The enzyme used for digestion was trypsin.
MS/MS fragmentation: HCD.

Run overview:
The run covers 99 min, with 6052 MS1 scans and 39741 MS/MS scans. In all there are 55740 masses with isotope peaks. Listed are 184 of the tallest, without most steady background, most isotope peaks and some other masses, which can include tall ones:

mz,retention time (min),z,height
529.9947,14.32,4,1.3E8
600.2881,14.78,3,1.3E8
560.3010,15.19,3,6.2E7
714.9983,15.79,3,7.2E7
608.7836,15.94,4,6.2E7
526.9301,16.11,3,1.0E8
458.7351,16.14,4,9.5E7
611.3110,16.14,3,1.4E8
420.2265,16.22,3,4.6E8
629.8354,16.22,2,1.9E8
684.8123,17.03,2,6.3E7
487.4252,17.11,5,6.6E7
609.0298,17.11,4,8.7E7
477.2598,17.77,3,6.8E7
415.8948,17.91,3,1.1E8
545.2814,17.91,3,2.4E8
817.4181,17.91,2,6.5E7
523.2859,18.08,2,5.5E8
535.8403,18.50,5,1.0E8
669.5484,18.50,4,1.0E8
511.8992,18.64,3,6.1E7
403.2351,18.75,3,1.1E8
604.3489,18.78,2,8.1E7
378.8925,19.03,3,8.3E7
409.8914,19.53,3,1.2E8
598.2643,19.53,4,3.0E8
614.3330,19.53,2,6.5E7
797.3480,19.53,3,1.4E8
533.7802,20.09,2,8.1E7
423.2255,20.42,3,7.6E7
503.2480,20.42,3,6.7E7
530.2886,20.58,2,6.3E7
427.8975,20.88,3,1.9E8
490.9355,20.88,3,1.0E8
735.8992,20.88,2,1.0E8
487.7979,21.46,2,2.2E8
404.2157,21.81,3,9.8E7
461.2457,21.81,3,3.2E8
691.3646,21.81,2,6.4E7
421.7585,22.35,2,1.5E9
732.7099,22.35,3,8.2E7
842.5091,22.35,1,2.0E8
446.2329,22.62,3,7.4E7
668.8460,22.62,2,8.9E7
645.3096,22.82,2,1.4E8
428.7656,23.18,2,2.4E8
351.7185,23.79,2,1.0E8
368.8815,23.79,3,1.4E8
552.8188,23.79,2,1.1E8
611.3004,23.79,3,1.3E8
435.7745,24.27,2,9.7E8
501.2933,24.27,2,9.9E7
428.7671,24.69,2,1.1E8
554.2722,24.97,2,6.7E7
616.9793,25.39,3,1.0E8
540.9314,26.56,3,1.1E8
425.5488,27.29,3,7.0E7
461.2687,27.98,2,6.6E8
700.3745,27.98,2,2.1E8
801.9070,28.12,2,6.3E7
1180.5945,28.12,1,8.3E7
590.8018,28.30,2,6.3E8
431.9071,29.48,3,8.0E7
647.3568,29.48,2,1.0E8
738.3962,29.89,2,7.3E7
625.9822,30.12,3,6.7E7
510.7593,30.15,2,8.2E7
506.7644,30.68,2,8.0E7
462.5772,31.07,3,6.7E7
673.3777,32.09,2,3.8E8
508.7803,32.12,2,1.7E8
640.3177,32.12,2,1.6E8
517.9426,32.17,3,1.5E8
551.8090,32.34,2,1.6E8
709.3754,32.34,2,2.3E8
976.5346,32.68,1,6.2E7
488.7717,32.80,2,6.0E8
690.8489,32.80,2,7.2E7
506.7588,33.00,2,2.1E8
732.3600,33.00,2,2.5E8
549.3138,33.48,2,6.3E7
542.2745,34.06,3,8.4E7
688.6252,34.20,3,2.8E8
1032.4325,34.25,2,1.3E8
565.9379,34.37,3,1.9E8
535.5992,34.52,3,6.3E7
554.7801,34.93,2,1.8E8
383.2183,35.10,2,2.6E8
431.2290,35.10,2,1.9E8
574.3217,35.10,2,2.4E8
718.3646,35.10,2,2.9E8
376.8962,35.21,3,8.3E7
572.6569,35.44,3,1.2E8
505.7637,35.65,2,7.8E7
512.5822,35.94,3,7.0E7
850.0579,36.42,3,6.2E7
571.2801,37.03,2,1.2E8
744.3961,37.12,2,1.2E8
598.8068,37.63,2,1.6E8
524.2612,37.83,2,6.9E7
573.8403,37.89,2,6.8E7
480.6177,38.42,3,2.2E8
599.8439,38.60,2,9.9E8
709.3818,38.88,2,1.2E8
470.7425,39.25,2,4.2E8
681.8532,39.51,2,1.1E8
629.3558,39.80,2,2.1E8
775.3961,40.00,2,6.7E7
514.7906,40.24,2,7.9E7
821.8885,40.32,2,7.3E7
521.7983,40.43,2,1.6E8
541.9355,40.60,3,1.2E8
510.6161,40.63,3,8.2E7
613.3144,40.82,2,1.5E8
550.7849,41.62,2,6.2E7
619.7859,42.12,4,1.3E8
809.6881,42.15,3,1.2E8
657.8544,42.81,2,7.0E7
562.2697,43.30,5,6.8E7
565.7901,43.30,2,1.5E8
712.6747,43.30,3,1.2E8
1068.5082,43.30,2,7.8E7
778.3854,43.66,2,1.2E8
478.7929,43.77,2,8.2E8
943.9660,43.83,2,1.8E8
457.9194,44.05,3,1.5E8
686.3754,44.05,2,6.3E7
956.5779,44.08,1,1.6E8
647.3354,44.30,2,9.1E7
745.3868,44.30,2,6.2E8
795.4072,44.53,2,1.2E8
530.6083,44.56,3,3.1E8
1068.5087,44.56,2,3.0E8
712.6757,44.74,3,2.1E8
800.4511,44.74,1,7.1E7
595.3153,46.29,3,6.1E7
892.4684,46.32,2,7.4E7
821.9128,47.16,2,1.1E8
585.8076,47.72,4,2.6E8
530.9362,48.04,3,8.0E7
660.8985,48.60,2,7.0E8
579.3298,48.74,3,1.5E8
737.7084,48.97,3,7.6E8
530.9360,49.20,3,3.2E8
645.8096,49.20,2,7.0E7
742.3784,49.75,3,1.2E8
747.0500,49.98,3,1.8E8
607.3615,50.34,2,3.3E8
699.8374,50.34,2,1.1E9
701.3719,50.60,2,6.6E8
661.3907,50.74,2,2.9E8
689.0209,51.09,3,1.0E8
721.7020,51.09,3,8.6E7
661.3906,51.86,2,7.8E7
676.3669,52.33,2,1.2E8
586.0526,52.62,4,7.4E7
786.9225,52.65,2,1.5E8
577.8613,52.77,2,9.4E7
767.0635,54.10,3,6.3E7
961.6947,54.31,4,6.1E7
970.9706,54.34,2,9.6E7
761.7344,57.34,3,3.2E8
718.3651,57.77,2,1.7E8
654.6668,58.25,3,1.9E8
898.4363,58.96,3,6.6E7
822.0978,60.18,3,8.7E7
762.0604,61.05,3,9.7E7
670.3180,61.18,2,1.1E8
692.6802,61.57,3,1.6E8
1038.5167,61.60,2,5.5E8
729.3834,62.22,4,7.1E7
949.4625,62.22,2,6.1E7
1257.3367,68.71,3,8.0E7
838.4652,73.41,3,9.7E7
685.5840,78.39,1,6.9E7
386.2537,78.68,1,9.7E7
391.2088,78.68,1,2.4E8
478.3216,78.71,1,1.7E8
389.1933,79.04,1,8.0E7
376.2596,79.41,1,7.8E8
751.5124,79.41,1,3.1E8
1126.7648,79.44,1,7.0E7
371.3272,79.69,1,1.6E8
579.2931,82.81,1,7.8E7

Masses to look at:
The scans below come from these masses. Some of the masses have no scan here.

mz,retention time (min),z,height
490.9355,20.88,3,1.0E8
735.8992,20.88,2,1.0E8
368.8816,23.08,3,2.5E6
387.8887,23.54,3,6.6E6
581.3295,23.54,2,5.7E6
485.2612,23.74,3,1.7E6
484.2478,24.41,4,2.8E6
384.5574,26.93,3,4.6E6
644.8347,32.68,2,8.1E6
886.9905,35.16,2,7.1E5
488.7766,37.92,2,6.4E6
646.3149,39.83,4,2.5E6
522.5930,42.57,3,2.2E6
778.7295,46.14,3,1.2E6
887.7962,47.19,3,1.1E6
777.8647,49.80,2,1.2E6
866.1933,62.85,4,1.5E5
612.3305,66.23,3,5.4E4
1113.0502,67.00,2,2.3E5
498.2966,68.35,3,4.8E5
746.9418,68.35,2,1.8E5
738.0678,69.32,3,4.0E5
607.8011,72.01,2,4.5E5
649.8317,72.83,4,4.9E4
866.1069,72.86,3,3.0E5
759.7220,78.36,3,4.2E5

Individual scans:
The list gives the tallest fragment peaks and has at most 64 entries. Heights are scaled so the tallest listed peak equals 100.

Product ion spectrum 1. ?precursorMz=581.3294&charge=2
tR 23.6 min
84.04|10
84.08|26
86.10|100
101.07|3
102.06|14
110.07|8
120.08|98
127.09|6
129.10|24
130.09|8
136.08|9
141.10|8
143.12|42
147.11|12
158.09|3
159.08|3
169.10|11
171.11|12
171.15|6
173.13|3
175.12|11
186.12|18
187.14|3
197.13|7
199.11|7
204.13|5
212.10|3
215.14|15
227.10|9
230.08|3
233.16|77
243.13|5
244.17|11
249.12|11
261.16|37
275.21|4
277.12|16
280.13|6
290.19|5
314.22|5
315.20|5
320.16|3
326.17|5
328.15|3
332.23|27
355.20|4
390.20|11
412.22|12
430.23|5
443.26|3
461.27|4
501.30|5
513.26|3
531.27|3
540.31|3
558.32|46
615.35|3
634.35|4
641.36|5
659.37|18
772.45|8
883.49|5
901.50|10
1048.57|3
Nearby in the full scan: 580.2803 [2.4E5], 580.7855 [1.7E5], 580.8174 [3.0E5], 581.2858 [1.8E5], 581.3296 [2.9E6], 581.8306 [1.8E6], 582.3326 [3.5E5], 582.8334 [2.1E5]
Peaks accounted for: 86.10 imm. L/I | 120.08 imm. F | 233.16 a2 | 558.32 y4 | 261.16 b2 | 332.23 y2 | 84.08 imm. K-NH3 | 129.10 y1-H2O | 659.37 y5 | 277.12 int. FE | 215.14 int. IT | 102.06 imm. E | 412.22 int. PEK(+57.02) | 147.11 y1 | 171.11 int. TP-CO | 390.20 b3 | 249.12 int. FE-CO | 901.50 y7 | 84.04 imm. E-H2O | 227.10 int. PE | 130.09 y1-NH3 | 772.45 y6 | 199.11 int. TP | 197.13 int. IT-H2O | 243.13 int. EI | 883.49 y7-H2O | 314.22 y2-H2O | 641.36 y5-H2O | 315.20 y2-NH3 | 461.27 y3 | 187.14 int. IT-CO | 443.26 y3-H2O | 1048.57 y8 | 540.31 y4-H2O | 328.15 int. TPE
First choice: LFEITPEK(+57.02)K (0.75)

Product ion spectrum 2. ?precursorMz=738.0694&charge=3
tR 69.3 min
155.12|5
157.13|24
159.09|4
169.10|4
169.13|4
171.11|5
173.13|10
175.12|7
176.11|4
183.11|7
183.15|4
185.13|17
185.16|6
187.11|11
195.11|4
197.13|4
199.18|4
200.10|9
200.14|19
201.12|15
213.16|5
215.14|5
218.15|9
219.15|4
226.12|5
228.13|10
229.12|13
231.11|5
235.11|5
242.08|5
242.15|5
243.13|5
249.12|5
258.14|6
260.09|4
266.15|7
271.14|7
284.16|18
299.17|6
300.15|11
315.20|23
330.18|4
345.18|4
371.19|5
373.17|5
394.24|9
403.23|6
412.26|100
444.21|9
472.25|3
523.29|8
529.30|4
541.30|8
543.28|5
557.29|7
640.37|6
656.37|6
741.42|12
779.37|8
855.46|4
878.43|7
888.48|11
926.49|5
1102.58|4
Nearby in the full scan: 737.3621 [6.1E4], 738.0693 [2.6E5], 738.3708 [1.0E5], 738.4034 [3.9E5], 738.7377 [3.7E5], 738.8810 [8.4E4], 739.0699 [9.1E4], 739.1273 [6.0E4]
Peaks accounted for: 412.26 y4 | 157.13 a2 | 315.20 y3 | 200.14 y2-H2O | 185.13 b2 | 201.12 y2-NH3 | 229.12 int. LD | 741.42 y7 | 300.15 b3 | 888.48 y8 | 200.10 int. AQ | 218.15 y2 | 444.21 b5 | 394.24 y4-H2O | 523.29 y5-H2O | 541.30 y5 | 266.15 int. PPA | 557.29 b6 | 271.14 int. AQA | 185.16 int. IV-CO | 258.14 int. SGI | 640.37 y6 | 656.37 b7 | 299.17 int. VAQ | 171.11 int. GI | 373.17 int. LDSG | 242.08 int. DSG-H2O | 371.19 int. AALD | 231.11 int. FT-H2O | 213.16 int. IV | 543.28 y10-NH3²⁺ | 249.12 int. FT | 926.49 b10 | 195.11 int. PP | 169.10 int. PA | 260.09 int. DSG | 529.30 a6 | 1102.58 y10 | 855.46 b9
First choice: ALDSGIVAQAALDVFTVEPPAK (0.99)

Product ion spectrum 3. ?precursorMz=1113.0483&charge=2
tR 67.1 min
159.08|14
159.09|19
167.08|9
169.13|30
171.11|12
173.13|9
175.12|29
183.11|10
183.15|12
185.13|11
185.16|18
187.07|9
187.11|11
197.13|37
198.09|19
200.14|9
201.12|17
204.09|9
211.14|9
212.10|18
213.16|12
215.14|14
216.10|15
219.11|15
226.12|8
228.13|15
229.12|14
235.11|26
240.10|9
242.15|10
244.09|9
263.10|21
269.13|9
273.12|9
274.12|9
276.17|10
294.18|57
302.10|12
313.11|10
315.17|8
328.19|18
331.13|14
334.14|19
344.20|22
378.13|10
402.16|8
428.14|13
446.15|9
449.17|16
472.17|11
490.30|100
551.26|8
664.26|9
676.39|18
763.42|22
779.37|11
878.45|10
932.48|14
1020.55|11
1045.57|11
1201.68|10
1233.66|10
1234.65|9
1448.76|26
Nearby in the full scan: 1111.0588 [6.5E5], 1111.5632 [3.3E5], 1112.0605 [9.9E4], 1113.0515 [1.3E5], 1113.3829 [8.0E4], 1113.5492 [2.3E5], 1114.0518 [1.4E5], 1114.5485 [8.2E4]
Peaks accounted for: 490.30 y4 | 294.18 y2 | 1448.76 y15 | 763.42 y6 | 344.20 int. PVF | 334.14 int. DFA | 159.09 imm. W | 198.09 b3-H2O | 676.39 y5 | 449.17 int. ADDF | 216.10 b3 | 228.13 int. IGG | 331.13 b4 | 428.14 b5-H2O | 302.10 int. ADD | 1020.55 y9 | 1233.66 y12 | 242.15 int. AIG | 378.13 int. DDF | 313.11 b4-H2O | 276.17 y2-H2O | 273.12 int. GGTG | 664.26 b7 | 446.15 b5 | 315.17 int. TGGV
First choice: GSADDFAIGGTGGVTGVSWPVFK (0.99)

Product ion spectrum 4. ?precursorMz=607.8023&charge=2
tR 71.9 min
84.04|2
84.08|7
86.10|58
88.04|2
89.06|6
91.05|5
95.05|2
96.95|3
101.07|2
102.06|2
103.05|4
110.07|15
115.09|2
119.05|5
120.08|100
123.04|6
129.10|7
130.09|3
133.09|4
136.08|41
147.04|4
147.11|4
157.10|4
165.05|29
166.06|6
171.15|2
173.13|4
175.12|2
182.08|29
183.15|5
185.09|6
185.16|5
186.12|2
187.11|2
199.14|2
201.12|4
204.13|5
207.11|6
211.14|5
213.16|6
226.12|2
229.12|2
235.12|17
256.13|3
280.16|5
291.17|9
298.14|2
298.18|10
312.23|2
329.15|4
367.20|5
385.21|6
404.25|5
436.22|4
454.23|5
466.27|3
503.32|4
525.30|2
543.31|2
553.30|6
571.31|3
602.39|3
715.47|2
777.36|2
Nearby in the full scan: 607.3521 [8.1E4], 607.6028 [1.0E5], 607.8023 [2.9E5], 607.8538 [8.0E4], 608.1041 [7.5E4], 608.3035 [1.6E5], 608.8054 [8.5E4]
Peaks accounted for: 120.08 imm. F | 86.10 imm. L/I | 136.08 imm. Y | 182.08 y1 | 298.18 b3 | 553.30 b6-H2O | 213.16 int. VL | 185.09 b2 | 385.21 b4 | 183.15 int. PL-CO | 280.16 b3-H2O | 211.14 int. PL | 367.20 b4-H2O | 185.16 int. VL-CO | 454.23 b5-H2O | 157.10 a2 | 201.12 int. LS | 173.13 int. LS-CO | 329.15 y2 | 571.31 b6 | 88.04 imm. D | 229.12 int. LD | 543.31 a6 | 187.11 int. SV
First choice: SPLSSVLDSFY (0.99)

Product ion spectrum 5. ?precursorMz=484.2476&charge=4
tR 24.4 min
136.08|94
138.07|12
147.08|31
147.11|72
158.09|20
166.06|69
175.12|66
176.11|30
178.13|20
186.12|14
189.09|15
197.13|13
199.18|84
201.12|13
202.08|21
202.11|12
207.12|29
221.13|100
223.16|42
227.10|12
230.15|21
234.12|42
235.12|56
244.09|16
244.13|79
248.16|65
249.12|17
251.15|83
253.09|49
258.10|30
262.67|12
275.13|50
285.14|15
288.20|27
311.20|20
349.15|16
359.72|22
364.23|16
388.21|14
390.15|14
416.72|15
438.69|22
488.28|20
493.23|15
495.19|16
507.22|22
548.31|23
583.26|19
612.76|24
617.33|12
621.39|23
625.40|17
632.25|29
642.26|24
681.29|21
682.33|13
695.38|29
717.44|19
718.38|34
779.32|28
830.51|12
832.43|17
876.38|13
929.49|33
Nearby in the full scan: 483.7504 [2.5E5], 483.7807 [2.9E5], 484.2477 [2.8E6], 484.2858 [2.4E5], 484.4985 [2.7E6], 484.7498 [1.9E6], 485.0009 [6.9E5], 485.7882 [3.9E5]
Peaks accounted for: 199.18 a2 | 251.15 b4²⁺ | 147.11 y1 | 248.16 y2 | 929.49 y8 | 695.38 y6 | 548.31 y5 | 230.15 y2-H2O | 583.26 int. PHFSN | 832.43 y7 | 495.19 int. HDQN | 349.15 int. FSN | 364.23 b3 | 416.72 y7²⁺ | 390.15 int. HHD | 388.21 int. IHH | 682.33 int. PHFSNV
First choice: IIHHDQNFPHFSNVTK (0.99)

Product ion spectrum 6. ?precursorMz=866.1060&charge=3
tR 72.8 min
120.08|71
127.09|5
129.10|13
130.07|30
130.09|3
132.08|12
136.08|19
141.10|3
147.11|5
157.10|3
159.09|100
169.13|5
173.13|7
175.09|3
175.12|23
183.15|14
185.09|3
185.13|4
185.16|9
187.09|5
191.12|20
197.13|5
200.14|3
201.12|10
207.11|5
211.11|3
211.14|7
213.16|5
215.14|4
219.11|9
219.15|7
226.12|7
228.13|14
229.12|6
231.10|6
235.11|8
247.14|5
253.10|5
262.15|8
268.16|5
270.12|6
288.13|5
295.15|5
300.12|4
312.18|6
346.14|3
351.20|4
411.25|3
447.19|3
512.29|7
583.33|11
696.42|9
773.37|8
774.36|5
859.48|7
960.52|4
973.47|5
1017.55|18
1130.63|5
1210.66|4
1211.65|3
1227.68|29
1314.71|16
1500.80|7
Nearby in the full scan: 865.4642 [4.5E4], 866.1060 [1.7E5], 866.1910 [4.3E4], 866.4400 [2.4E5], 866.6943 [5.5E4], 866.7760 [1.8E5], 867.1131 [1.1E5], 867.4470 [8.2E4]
Peaks accounted for: 159.09 imm. W | 120.08 imm. F | 1227.68 y11 | 175.12 y1 | 191.12 a2 | 136.08 imm. Y | 1017.55 y9 | 1314.71 y12 | 183.15 int. PL-CO | 228.13 int. VQ | 583.33 y5 | 201.12 int. TV | 219.11 b2 | 696.42 y6 | 235.11 int. SF | 512.29 y4 | 211.14 int. PL | 173.13 int. TV-CO | 1500.80 y13 | 219.15 int. FV-CO | 859.48 y7 | 312.18 y2 | 231.10 int. TE | 270.12 int. WT-H2O | 1130.63 y10 | 207.11 int. SF-CO | 247.14 int. FV | 288.13 int. WT | 268.16 int. PLG | 295.15 y2-NH3 | 185.13 int. LA | 960.52 y8 | 1210.66 y11-NH3 | 185.09 int. SP | 200.14 int. VQ-CO | 411.25 y3 | 157.10 int. SP-CO
First choice: AFWTESFVQWSPLGTYLATVHR (0.99)

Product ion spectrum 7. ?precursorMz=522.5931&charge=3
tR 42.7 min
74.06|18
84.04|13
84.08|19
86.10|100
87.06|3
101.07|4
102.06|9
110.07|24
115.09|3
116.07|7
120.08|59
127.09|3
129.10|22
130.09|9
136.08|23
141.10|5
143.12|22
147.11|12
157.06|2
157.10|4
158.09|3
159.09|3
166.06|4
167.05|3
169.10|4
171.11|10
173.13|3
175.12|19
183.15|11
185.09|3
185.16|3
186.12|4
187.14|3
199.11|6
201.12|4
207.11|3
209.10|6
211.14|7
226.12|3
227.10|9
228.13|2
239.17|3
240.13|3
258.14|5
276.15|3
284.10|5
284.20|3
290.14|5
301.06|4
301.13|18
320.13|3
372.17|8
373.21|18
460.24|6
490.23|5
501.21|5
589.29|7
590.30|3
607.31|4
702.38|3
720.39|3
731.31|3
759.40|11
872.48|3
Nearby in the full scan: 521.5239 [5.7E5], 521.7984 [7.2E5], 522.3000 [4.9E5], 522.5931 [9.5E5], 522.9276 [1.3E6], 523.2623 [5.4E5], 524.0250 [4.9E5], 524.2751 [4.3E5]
Peaks accounted for: 86.10 imm. L/I | 120.08 imm. F | 110.07 imm. H | 136.08 imm. Y | 129.10 y1-H2O | 84.08 imm. K-NH3 | 373.21 y3 | 74.06 y1²⁺ | 301.13 b2 | 84.04 imm. E-H2O | 147.11 y1 | 183.15 int. PL-CO | 102.06 imm. E | 130.09 y1-NH3 | 227.10 int. PE | 372.17 b3 | 589.29 y5-H2O | 211.14 int. PL | 460.24 y4 | 209.10 int. HA | 199.11 int. TP | 501.21 b4 | 258.14 y2-H2O | 607.31 y5 | 157.10 int. SP-CO | 276.15 y2 | 720.39 y6 | 185.09 int. SP | 702.38 y6-H2O | 731.31 b6-H2O
First choice: YHAEFTPLFSPEK (0.99)
Further peaks fit a co-eluting peptide: GIIGLVAEDR (2+, m/z 521.80): 171.11 b2 | 175.12 y1 | 284.20 b3 | 290.14 y2 | 490.23 y4 | 759.40 y7 | 872.48 y8

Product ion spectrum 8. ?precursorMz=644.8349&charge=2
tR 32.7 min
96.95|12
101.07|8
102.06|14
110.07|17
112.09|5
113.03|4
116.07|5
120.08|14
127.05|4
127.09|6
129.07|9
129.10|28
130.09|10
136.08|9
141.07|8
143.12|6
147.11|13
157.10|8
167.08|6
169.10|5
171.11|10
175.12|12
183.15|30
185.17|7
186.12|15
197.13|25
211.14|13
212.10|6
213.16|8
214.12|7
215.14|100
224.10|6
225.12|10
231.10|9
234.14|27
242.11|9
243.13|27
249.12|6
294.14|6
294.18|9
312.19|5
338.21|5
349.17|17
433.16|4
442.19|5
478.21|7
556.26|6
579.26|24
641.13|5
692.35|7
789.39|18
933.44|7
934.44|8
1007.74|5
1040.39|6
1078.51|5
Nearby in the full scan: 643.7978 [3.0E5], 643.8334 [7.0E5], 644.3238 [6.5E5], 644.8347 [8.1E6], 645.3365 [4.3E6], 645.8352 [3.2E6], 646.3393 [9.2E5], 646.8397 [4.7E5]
Peaks accounted for: 215.14 a2 | 183.15 int. PI-CO | 129.10 y1-H2O | 234.14 y2 | 243.13 b2 | 579.26 y5 | 789.39 y7 | 349.17 y3 | 102.06 a1 | 147.11 y1 | 211.14 int. PI | 171.11 int. LG | 225.12 b2-H2O | 130.09 y1-NH3 | 294.18 int. PIT-H2O | 231.10 int. TE | 242.11 int. GSP | 478.21 y4 | 692.35 y6 | 556.26 int. PITED | 224.10 int. GSP-H2O | 143.12 int. LG-CO | 312.19 int. PIT | 338.21 b3-H2O | 433.16 int. TEDS
First choice: ELLGSPITEDSK (0.99)

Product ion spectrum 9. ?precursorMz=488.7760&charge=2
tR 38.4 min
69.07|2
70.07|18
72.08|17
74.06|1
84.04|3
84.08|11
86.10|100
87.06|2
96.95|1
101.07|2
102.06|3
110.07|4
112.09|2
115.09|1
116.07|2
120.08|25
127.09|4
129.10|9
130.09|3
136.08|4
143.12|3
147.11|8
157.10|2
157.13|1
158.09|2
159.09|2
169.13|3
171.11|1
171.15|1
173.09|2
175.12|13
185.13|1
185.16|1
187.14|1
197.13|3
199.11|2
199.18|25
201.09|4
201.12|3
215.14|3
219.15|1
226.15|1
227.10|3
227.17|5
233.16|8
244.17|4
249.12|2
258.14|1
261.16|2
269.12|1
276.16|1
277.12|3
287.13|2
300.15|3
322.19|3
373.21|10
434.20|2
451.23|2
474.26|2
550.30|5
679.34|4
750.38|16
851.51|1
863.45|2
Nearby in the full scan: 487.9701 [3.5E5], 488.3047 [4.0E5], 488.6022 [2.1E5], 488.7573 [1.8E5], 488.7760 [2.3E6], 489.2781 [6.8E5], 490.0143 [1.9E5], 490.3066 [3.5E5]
Peaks accounted for: 86.10 imm. L/I | 199.18 a2 | 120.08 imm. F | 72.08 imm. V | 750.38 y6 | 175.12 y1 | 227.17 b2 | 550.30 y4 | 201.09 int. AE | 679.34 y5 | 84.04 imm. E-H2O | 277.12 int. FE | 300.15 int. AEV | 102.06 imm. E | 434.20 y3-NH3 | 451.23 y3 | 249.12 int. FE-CO | 173.09 int. AE-CO | 863.45 y7 | 112.09 imm. R-NH3 | 287.13 y2-NH3 | 158.09 y1-NH3 | 185.13 int. IA | 157.13 int. IA-CO
First choice: LIAEVFER (0.99)

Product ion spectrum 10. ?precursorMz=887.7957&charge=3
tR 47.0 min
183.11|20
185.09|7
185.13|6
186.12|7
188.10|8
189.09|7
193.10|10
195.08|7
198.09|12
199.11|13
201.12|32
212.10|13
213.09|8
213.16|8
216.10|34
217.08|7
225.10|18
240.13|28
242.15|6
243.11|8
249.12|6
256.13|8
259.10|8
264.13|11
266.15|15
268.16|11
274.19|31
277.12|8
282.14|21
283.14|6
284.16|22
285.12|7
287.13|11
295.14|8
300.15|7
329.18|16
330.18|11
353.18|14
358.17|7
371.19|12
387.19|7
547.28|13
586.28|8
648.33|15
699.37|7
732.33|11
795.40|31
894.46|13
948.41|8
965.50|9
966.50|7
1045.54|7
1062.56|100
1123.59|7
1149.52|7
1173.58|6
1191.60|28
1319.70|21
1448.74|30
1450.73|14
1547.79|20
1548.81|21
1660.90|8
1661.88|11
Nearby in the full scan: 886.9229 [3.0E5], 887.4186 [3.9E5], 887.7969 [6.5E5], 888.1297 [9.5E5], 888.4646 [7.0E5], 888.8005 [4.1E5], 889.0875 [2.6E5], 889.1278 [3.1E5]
Peaks accounted for: 1062.56 y10 | 216.10 int. TN | 201.12 b2 | 795.40 y7 | 274.19 y2 | 1448.74 y13 | 1191.60 y11 | 284.16 b3-H2O | 1548.81 y14 isotope | 282.14 int. PTT-H2O | 1319.70 y12 | 183.11 b2-H2O | 1547.79 y14 | 329.18 int. SQL | 648.33 y6 | 199.11 int. PT | 894.46 y8 | 212.10 int. NP | 547.28 y5 | 198.09 int. TN-H2O | 371.19 int. PTTA | 268.16 int. PAV | 287.13 int. ASQ | 965.50 y9 | 213.16 int. LV | 586.28 int. PTTASQ | 1660.90 y15 | 188.10 int. TN-CO | 387.19 int. EKE | 1045.54 y10-NH3 | 217.08 int. SE | 1123.59 y21²⁺ | 189.09 int. ST | 300.15 int. PTT | 242.15 int. QL | 249.12 int. FT | 1173.58 y11-H2O
First choice: LSTNPTTASQLVEKEPAVFTGSEVR (0.99)

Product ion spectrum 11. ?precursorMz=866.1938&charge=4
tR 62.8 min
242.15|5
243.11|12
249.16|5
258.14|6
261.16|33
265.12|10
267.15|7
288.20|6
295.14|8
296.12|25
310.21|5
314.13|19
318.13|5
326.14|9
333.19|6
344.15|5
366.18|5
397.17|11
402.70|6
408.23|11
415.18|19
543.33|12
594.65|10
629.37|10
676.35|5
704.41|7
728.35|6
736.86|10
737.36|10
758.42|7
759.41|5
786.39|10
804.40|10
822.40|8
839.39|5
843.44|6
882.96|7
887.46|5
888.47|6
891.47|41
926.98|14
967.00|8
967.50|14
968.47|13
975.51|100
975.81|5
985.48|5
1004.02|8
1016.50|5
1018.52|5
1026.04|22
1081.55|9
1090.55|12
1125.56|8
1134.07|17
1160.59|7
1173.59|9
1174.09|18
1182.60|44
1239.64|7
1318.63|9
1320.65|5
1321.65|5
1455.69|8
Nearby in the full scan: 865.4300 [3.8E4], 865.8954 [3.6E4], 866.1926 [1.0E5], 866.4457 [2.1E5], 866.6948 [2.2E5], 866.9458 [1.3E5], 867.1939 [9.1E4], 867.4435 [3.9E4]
Peaks accounted for: 975.51 y16²⁺ | 1182.60 y20²⁺ | 891.47 y14²⁺ | 261.16 b2 | 296.12 int. PSE-H2O | 1026.04 y17²⁺ | 314.13 int. PSE | 415.18 int. PSET | 1174.09 y20-NH3²⁺ | 1134.07 y19²⁺ | 926.98 y15²⁺ | 967.50 y16-NH3²⁺ isotope | 968.47 b8-NH3 | 1090.55 y18²⁺ | 243.11 int. NQ | 408.23 b3 | 737.36 y11²⁺ isotope | 594.65 y14³⁺ | 786.39 y12²⁺ | 265.12 int. TY | 736.86 y11²⁺ | 629.37 y5 | 804.40 b7-H2O | 1173.59 y20-H2O²⁺ | 1318.63 y10-NH3 | 1081.55 b9-NH3 | 326.14 int. NQT-H2O | 967.00 y16-NH3²⁺ | 1455.69 y11-NH3 | 295.14 int. FF | 1125.56 y19-NH3²⁺ | 758.42 y6 | 882.96 y14-NH3²⁺ | 267.15 int. FF-CO | 728.35 y11-NH3²⁺ | 288.20 y2 | 366.18 int. FFA | 310.21 int. PLV | 344.15 int. NQT | 318.13 int. SET | 1016.50 y8 | 985.48 b8 | 887.46 y7 | 1320.65 y22²⁺
First choice: IFFANQTYLPSETPAPLVHYREEELNNLR (0.99)

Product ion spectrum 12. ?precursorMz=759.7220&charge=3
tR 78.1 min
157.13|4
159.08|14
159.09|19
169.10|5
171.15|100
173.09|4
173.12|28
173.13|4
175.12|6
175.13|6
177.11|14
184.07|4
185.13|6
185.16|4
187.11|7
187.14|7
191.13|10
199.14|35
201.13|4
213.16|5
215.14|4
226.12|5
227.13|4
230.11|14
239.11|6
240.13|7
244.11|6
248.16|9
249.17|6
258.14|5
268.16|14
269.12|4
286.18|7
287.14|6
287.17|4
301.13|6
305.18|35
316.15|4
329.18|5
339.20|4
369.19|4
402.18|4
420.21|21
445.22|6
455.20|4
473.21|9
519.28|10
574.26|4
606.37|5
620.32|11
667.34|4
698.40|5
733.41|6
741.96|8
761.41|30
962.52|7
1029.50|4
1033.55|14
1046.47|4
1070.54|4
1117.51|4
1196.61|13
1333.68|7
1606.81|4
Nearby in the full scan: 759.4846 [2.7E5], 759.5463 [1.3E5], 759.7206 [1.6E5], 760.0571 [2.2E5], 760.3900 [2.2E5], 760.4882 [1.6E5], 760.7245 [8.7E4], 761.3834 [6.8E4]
Peaks accounted for: 171.15 a2 | 305.18 y3 | 199.14 b2 | 420.21 y4 | 159.09 imm. W | 230.11 int. TQ | 159.08 int. SA | 1033.55 y10 | 268.16 b3-H2O | 1196.61 y11 | 620.32 y6 | 519.28 y5 | 248.16 y2 | 473.21 int. ATHY | 286.18 b3 | 240.13 int. VSA-H2O | 187.11 int. VS | 1333.68 y12 | 962.52 y9 | 244.11 int. GW | 287.14 int. SAAG | 239.11 int. TH | 733.41 y7 | 301.13 int. HY | 329.18 int. VSAA | 258.14 int. VSA | 169.10 int. VS-H2O | 173.09 int. TA | 316.15 int. TVD | 339.20 b4-H2O | 1606.81 y15 | 667.34 y12²⁺ | 402.18 int. THY | 287.17 y3-H2O
First choice: VVSAAGWTATHYATQLTVDGTK (0.98)

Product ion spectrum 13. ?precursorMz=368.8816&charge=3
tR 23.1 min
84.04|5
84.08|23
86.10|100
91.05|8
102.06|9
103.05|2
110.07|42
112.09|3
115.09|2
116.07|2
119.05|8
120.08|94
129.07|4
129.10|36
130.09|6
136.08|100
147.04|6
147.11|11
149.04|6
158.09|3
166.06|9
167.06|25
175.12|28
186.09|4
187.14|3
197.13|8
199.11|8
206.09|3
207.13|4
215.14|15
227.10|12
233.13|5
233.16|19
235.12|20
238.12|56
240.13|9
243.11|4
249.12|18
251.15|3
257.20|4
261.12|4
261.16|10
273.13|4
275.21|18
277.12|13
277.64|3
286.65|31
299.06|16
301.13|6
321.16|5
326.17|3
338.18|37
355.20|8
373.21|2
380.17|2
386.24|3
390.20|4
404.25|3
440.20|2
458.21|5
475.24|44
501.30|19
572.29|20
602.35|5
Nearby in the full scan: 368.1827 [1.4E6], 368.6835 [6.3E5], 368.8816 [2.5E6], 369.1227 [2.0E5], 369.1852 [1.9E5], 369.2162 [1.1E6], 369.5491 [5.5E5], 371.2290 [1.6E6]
Peaks accounted for: 86.10 imm. L/I | 120.08 imm. F | 129.10 y1-H2O | 84.08 imm. K-NH3 | 233.16 a2 | 501.30 y4 | 275.21 y2 | 147.11 y1 | 261.16 b2 | 102.06 imm. E | 355.20 int. PEK | 130.09 y1-NH3 | 602.35 y5 | 84.04 imm. E-H2O | 390.20 b3 | 257.20 y2-H2O | 251.15 y4²⁺ | 386.24 y3-H2O | 404.25 y3
First choice: LFEITPEKK (0.99)

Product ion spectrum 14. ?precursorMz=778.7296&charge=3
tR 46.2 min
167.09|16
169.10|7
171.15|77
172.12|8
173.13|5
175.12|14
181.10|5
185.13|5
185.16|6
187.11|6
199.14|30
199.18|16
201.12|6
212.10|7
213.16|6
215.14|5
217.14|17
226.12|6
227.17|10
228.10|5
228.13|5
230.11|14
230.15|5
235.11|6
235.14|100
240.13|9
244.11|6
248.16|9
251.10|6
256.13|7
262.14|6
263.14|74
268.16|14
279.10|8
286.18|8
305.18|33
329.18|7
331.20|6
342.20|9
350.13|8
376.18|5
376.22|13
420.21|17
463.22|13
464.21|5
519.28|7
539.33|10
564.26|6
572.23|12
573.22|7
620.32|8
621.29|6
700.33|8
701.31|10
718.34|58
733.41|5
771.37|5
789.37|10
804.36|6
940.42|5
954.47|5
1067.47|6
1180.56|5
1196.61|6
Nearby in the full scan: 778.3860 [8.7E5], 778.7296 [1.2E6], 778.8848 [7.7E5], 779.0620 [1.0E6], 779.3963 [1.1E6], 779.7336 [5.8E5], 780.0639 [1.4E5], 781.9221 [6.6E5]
Peaks accounted for: 171.15 a2 | 305.18 y3 | 199.14 b2 | 420.21 y4 | 268.16 b3-H2O | 230.11 int. SAA | 248.16 y2 | 286.18 b3 | 620.32 y6 | 519.28 y5 | 329.18 int. VSAA | 212.10 int. SAA-H2O | 1196.61 y11 | 230.15 y2-H2O | 464.21 int. YATQ | 733.41 y7
First choice: VVSAAGWTATH(+57.02)YATQLTVDGTK (0.35)

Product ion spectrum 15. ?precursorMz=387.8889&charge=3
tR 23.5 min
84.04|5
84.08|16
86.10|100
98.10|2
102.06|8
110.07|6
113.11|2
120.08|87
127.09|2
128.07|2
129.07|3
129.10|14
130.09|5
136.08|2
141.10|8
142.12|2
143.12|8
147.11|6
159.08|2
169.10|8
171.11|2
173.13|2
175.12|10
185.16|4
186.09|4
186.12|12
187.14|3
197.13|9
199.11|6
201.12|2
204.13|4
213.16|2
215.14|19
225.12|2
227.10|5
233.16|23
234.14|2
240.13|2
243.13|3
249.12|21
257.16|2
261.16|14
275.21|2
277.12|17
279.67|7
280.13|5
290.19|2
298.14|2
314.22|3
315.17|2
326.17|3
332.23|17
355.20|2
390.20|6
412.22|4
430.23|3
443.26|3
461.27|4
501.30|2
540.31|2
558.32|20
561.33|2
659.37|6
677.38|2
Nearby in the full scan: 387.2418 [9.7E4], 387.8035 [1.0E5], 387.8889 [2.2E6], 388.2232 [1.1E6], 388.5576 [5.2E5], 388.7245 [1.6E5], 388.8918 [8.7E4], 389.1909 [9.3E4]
Against scan 13, this peptide measures about 57.02 Da heavier. Shared peaks include that scan's b2, b3 and y1. Moved by the same mass, divided by the ion's charge: scan 13's y2 to 332.23, y3 to 461.27, y4 to 558.32, y4²⁺ to 279.67, y5 to 659.37.
Peaks accounted for: 86.10 imm. L/I | 120.08 imm. F | 233.16 a2 | 249.12 int. FE-CO | 558.32 y4 | 215.14 int. IT | 332.23 y2 | 277.12 int. FE | 84.08 imm. K-NH3 | 129.10 y1-H2O | 261.16 b2 | 197.13 int. IT-H2O | 102.06 imm. E | 279.67 y4²⁺ | 659.37 y5 | 199.11 int. TP | 390.20 b3 | 147.11 y1 | 84.04 imm. E-H2O | 227.10 int. PE | 130.09 y1-NH3 | 412.22 int. PEK(+57.02) | 461.27 y3 | 443.26 y3-H2O | 187.14 int. IT-CO | 243.13 int. EI | 314.22 y2-H2O | 225.12 int. EI-H2O | 171.11 int. TP-CO | 540.31 y4-H2O | 315.17 int. EK(+57.02)
First choice: LFEITPEK(+57.02)K (0.75)

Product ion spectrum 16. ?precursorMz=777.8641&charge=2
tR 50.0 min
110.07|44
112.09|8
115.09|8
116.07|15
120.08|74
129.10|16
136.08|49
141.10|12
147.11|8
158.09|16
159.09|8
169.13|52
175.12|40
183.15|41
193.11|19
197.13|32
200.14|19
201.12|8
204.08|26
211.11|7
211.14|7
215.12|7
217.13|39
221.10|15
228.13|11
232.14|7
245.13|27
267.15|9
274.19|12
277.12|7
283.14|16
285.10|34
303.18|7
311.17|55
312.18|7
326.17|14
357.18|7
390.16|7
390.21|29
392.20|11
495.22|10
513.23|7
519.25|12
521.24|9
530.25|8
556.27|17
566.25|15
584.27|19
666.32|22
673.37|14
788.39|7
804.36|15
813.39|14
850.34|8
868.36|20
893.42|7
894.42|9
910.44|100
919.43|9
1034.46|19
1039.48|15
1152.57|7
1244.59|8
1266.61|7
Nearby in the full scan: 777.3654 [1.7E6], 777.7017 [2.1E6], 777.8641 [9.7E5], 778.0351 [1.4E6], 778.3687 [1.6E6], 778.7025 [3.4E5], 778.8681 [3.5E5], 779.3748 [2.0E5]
Peaks accounted for: 120.08 imm. F | 136.08 imm. Y | 175.12 y1 | 1034.46 y9 | 283.14 a2 | 158.09 y1-NH3 | 673.37 y6 | 326.17 int. PID | 274.19 y2 | 919.43 y8 | 1244.59 y11 | 112.09 imm. R-NH3 | 788.39 y7
First choice: FYPIDMDNGVEVR (0.99)

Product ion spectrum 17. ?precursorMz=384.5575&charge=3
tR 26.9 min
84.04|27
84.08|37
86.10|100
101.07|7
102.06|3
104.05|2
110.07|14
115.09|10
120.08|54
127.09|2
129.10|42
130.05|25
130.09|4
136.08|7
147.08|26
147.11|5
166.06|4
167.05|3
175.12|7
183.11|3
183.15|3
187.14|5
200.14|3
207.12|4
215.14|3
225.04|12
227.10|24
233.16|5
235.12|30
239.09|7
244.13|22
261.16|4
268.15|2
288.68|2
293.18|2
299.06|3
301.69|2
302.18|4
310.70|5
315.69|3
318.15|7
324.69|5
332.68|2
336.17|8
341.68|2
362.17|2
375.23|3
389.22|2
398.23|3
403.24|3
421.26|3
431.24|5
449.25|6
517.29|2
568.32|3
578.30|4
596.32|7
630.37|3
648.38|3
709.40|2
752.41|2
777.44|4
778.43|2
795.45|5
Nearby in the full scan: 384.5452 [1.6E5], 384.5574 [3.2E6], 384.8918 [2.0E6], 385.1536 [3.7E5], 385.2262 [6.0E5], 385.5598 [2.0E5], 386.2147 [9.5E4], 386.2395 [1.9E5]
Peaks accounted for: 86.10 imm. L/I | 120.08 imm. F | 84.08 imm. K-NH3 | 235.12 int. PH | 84.04 imm. Q-NH3 | 147.08 y1 | 130.05 y1-NH3 | 227.10 y2-NH3 | 244.13 y2 | 110.07 imm. H | 336.17 int. PHT | 101.07 imm. Q | 596.32 int. PHTIF | 318.15 int. PHT-H2O | 449.25 int. PHTI | 233.16 int. IF-CO | 324.69 b6²⁺ | 187.14 int. TI-CO | 795.45 b7 | 207.12 int. PH-CO | 777.44 b7-H2O | 261.16 int. IF | 200.14 b2 | 215.14 int. TI | 398.23 b7²⁺ | 315.69 b6-H2O²⁺ | 648.38 b6 | 183.11 b2-NH3 | 630.37 b6-H2O | 778.43 b7-NH3 | 268.15 b5²⁺ | 517.29 b5-H2O | 709.40 int. PHTIFL | 389.22 b7-H2O²⁺
First choice: AKPHTIFLPQ (0.50); else AKPHTLFLPQ (0.50)

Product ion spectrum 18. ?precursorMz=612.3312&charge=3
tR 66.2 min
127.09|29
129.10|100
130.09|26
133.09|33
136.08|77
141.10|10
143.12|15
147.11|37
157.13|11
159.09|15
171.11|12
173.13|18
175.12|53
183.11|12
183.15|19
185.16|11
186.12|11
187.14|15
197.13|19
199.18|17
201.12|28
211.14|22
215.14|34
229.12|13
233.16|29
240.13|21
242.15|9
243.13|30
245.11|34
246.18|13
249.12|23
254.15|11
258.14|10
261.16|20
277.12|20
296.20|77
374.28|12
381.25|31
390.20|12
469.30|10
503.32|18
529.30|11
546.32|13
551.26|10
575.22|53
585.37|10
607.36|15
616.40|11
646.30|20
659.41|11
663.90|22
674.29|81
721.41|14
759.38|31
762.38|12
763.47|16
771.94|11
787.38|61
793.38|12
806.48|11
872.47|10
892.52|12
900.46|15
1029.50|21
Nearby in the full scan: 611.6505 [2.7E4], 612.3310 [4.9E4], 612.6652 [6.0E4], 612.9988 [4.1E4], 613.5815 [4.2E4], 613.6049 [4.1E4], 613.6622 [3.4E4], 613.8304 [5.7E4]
Peaks accounted for: 129.10 y1-H2O | 674.29 b5 | 787.38 b6 | 575.22 b4 | 147.11 y1 | 759.38 a6 | 130.09 y1-NH3 | 1029.50 b8 | 646.30 a5 | 900.46 b7 | 546.32 y4 | 246.18 y2 | 390.20 int. LEF | 806.48 y6 | 659.41 y5 | 529.30 y4-NH3 | 872.47 a7
First choice: RC(+57.02)EEVLLEFIEK(+43.01)VK (0.65)

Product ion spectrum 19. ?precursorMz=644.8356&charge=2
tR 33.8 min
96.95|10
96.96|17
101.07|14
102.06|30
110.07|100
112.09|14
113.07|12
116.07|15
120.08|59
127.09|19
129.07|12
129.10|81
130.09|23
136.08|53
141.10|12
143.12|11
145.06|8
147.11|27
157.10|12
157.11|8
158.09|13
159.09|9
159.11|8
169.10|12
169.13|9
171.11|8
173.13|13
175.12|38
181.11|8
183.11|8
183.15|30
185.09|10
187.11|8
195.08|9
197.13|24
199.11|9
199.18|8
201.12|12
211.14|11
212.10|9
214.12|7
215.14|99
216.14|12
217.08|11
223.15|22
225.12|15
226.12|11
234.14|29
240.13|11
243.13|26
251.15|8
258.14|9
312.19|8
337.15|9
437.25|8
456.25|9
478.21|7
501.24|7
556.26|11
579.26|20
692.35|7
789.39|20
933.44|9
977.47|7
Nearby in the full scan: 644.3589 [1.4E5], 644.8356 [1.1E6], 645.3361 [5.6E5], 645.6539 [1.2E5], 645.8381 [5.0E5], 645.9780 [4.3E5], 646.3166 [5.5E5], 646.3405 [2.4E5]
Same precursor as scan 8. Recurring here: that scan's b2, y1, y2, y4, y5, y6 and y7.
Peaks accounted for: 215.14 a2 | 129.10 y1-H2O | 102.06 a1 | 234.14 y2 | 147.11 y1 | 243.13 b2 | 130.09 y1-NH3 | 789.39 y7 | 579.26 y5 | 225.12 b2-H2O | 240.13 int. LGS-H2O | 556.26 int. PITED | 933.44 y9 | 258.14 int. LGS | 312.19 int. PIT | 478.21 y4 | 692.35 y6
First choice: ELLGSPITEDSK (0.99)

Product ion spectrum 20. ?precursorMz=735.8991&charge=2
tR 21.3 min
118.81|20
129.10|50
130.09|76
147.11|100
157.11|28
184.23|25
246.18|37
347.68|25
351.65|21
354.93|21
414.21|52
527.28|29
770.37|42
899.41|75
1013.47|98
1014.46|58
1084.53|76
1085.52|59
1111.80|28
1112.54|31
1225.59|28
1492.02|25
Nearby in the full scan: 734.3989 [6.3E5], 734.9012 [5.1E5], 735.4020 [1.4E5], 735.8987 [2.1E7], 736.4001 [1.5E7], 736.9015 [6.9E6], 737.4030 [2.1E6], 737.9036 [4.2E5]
Peaks accounted for: 147.11 y1 | 1013.47 b8 | 130.09 y1-NH3 | 1084.53 a9 | 899.41 b7 | 414.21 b3 | 129.10 y1-H2O | 770.37 b6 | 246.18 y2 | 1112.54 b9 | 527.28 b4 | 1225.59 b10
First choice: RQEINEENVIVK (0.99)

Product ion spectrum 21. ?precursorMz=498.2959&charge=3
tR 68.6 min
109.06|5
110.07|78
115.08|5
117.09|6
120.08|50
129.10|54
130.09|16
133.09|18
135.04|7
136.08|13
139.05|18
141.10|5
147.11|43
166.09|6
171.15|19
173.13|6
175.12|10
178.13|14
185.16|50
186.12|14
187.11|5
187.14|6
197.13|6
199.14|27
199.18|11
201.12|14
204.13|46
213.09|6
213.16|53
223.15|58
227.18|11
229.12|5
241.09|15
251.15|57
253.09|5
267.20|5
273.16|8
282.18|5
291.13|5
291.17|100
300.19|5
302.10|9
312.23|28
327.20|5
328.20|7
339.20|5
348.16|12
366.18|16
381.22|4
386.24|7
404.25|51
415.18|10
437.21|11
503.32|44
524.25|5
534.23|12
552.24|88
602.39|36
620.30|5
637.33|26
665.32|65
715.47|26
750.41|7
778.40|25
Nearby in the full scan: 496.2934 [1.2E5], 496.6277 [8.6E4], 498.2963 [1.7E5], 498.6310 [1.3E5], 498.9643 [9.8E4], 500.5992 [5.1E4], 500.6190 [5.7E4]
Peaks accounted for: 291.17 y3 | 552.24 b5 | 110.07 imm. H | 665.32 b6 | 223.15 a2 | 251.15 b2 | 129.10 y1-H2O | 213.16 int. LV | 404.25 y4 | 185.16 int. LV-CO | 204.13 y2 | 503.32 y5 | 147.11 y1 | 602.39 y6 | 312.23 int. LVV | 199.14 int. VV | 637.33 a6 | 715.47 y7 | 778.40 b7 | 171.15 int. VV-CO | 366.18 b3 | 130.09 y1-NH3 | 186.12 y2-H2O | 201.12 int. LS | 534.23 b5-H2O | 348.16 b3-H2O | 227.18 int. LI | 437.21 b4 | 199.18 int. LI-CO | 415.18 int. IDAD | 302.10 int. DAD | 273.16 y3-H2O | 386.24 y4-H2O | 750.41 a7 | 173.13 int. LS-CO | 524.25 a5 | 229.12 int. ID | 282.18 int. VLS-H2O | 300.19 int. VLS | 187.11 y2-NH3
First choice: HIDADLILVVLSGK (0.99)

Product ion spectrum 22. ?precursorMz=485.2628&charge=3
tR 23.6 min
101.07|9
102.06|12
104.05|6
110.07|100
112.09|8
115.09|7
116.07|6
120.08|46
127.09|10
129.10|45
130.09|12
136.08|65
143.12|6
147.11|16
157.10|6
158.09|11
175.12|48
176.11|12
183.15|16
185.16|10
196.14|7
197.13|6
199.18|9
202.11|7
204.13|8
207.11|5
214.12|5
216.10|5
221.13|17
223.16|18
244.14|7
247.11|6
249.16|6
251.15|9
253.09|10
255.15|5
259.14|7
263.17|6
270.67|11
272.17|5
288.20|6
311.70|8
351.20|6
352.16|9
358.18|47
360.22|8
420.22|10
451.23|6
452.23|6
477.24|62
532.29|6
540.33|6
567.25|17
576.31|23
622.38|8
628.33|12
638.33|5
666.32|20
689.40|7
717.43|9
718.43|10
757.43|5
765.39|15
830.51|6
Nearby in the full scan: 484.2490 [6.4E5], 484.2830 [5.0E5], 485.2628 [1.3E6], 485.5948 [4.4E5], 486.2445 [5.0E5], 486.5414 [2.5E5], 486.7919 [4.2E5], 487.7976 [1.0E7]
Peaks accounted for: 110.07 imm. H | 477.24 y5 | 175.12 y1 | 576.31 y6 | 666.32 b6 | 567.25 b5 | 765.39 b7 | 158.09 y1-NH3 | 420.22 y4 | 352.16 int. VHD | 112.09 imm. R-NH3 | 259.14 y2-NH3 | 689.40 y7 | 452.23 b4 | 451.23 int. VHDV | 216.10 b2 | 638.33 a6
First choice: NTVHDVVLVGGSTR (0.99)

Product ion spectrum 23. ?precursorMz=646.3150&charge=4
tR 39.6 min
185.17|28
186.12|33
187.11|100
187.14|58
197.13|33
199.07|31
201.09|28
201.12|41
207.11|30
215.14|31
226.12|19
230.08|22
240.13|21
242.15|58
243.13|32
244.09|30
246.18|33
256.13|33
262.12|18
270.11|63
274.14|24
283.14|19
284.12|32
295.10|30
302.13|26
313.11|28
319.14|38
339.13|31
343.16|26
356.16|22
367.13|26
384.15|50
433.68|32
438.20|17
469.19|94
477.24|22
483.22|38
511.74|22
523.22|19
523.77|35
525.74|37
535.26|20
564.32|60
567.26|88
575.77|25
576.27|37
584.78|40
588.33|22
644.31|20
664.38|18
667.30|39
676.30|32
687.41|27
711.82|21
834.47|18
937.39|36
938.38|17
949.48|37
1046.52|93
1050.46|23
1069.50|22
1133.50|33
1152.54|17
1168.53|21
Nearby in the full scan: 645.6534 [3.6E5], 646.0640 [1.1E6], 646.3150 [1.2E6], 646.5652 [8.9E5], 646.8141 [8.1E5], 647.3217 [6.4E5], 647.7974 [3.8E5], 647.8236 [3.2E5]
Peaks accounted for: 1046.52 y10 | 564.32 y5 | 667.30 b11-H2O²⁺ | 949.48 y9 | 523.77 y10²⁺ | 246.18 y2 | 676.30 b11²⁺ | 1168.53 b21²⁺ | 711.82 b12²⁺
First choice: FVEMHHEALQEALPGDNVGFNVK as its M+1 isotope (0.60); else FVEMHHEALQ(+0.98)EALPGDNVGFNVK (0.10)

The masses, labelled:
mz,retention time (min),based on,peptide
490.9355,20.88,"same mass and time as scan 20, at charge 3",RQEINEENVIVK
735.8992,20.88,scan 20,RQEINEENVIVK
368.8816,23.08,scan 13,LFEITPEKK
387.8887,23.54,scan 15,LFEITPEK(+57.02)K (uncertain)
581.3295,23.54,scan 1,LFEITPEK(+57.02)K (uncertain)
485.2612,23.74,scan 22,NTVHDVVLVGGSTR
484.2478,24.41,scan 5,IIHHDQNFPHFSNVTK
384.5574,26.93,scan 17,AKPHTIFLPQ (I or L uncertain)
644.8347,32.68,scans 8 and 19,ELLGSPITEDSK
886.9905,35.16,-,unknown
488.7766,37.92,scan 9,LIAEVFER
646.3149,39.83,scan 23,FVEMHHEALQEALPGDNVGFNVK as its M+1 isotope (uncertain)
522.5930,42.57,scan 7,YHAEFTPLFSPEK
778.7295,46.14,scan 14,VVSAAGWTATH(+57.02)YATQLTVDGTK (only a guess)
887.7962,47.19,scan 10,LSTNPTTASQLVEKEPAVFTGSEVR
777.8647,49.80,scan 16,FYPIDMDNGVEVR
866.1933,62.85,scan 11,IFFANQTYLPSETPAPLVHYREEELNNLR
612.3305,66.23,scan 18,RC(+57.02)EEVLLEFIEK(+43.01)VK (uncertain)
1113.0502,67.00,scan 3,GSADDFAIGGTGGVTGVSWPVFK
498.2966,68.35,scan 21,HIDADLILVVLSGK
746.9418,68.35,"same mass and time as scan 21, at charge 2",HIDADLILVVLSGK
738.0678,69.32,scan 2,ALDSGIVAQAALDVFTVEPPAK
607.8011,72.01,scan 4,SPLSSVLDSFY
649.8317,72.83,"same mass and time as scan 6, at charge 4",AFWTESFVQWSPLGTYLATVHR
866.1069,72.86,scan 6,AFWTESFVQWSPLGTYLATVHR
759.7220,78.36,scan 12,VVSAAGWTATHYATQLTVDGTK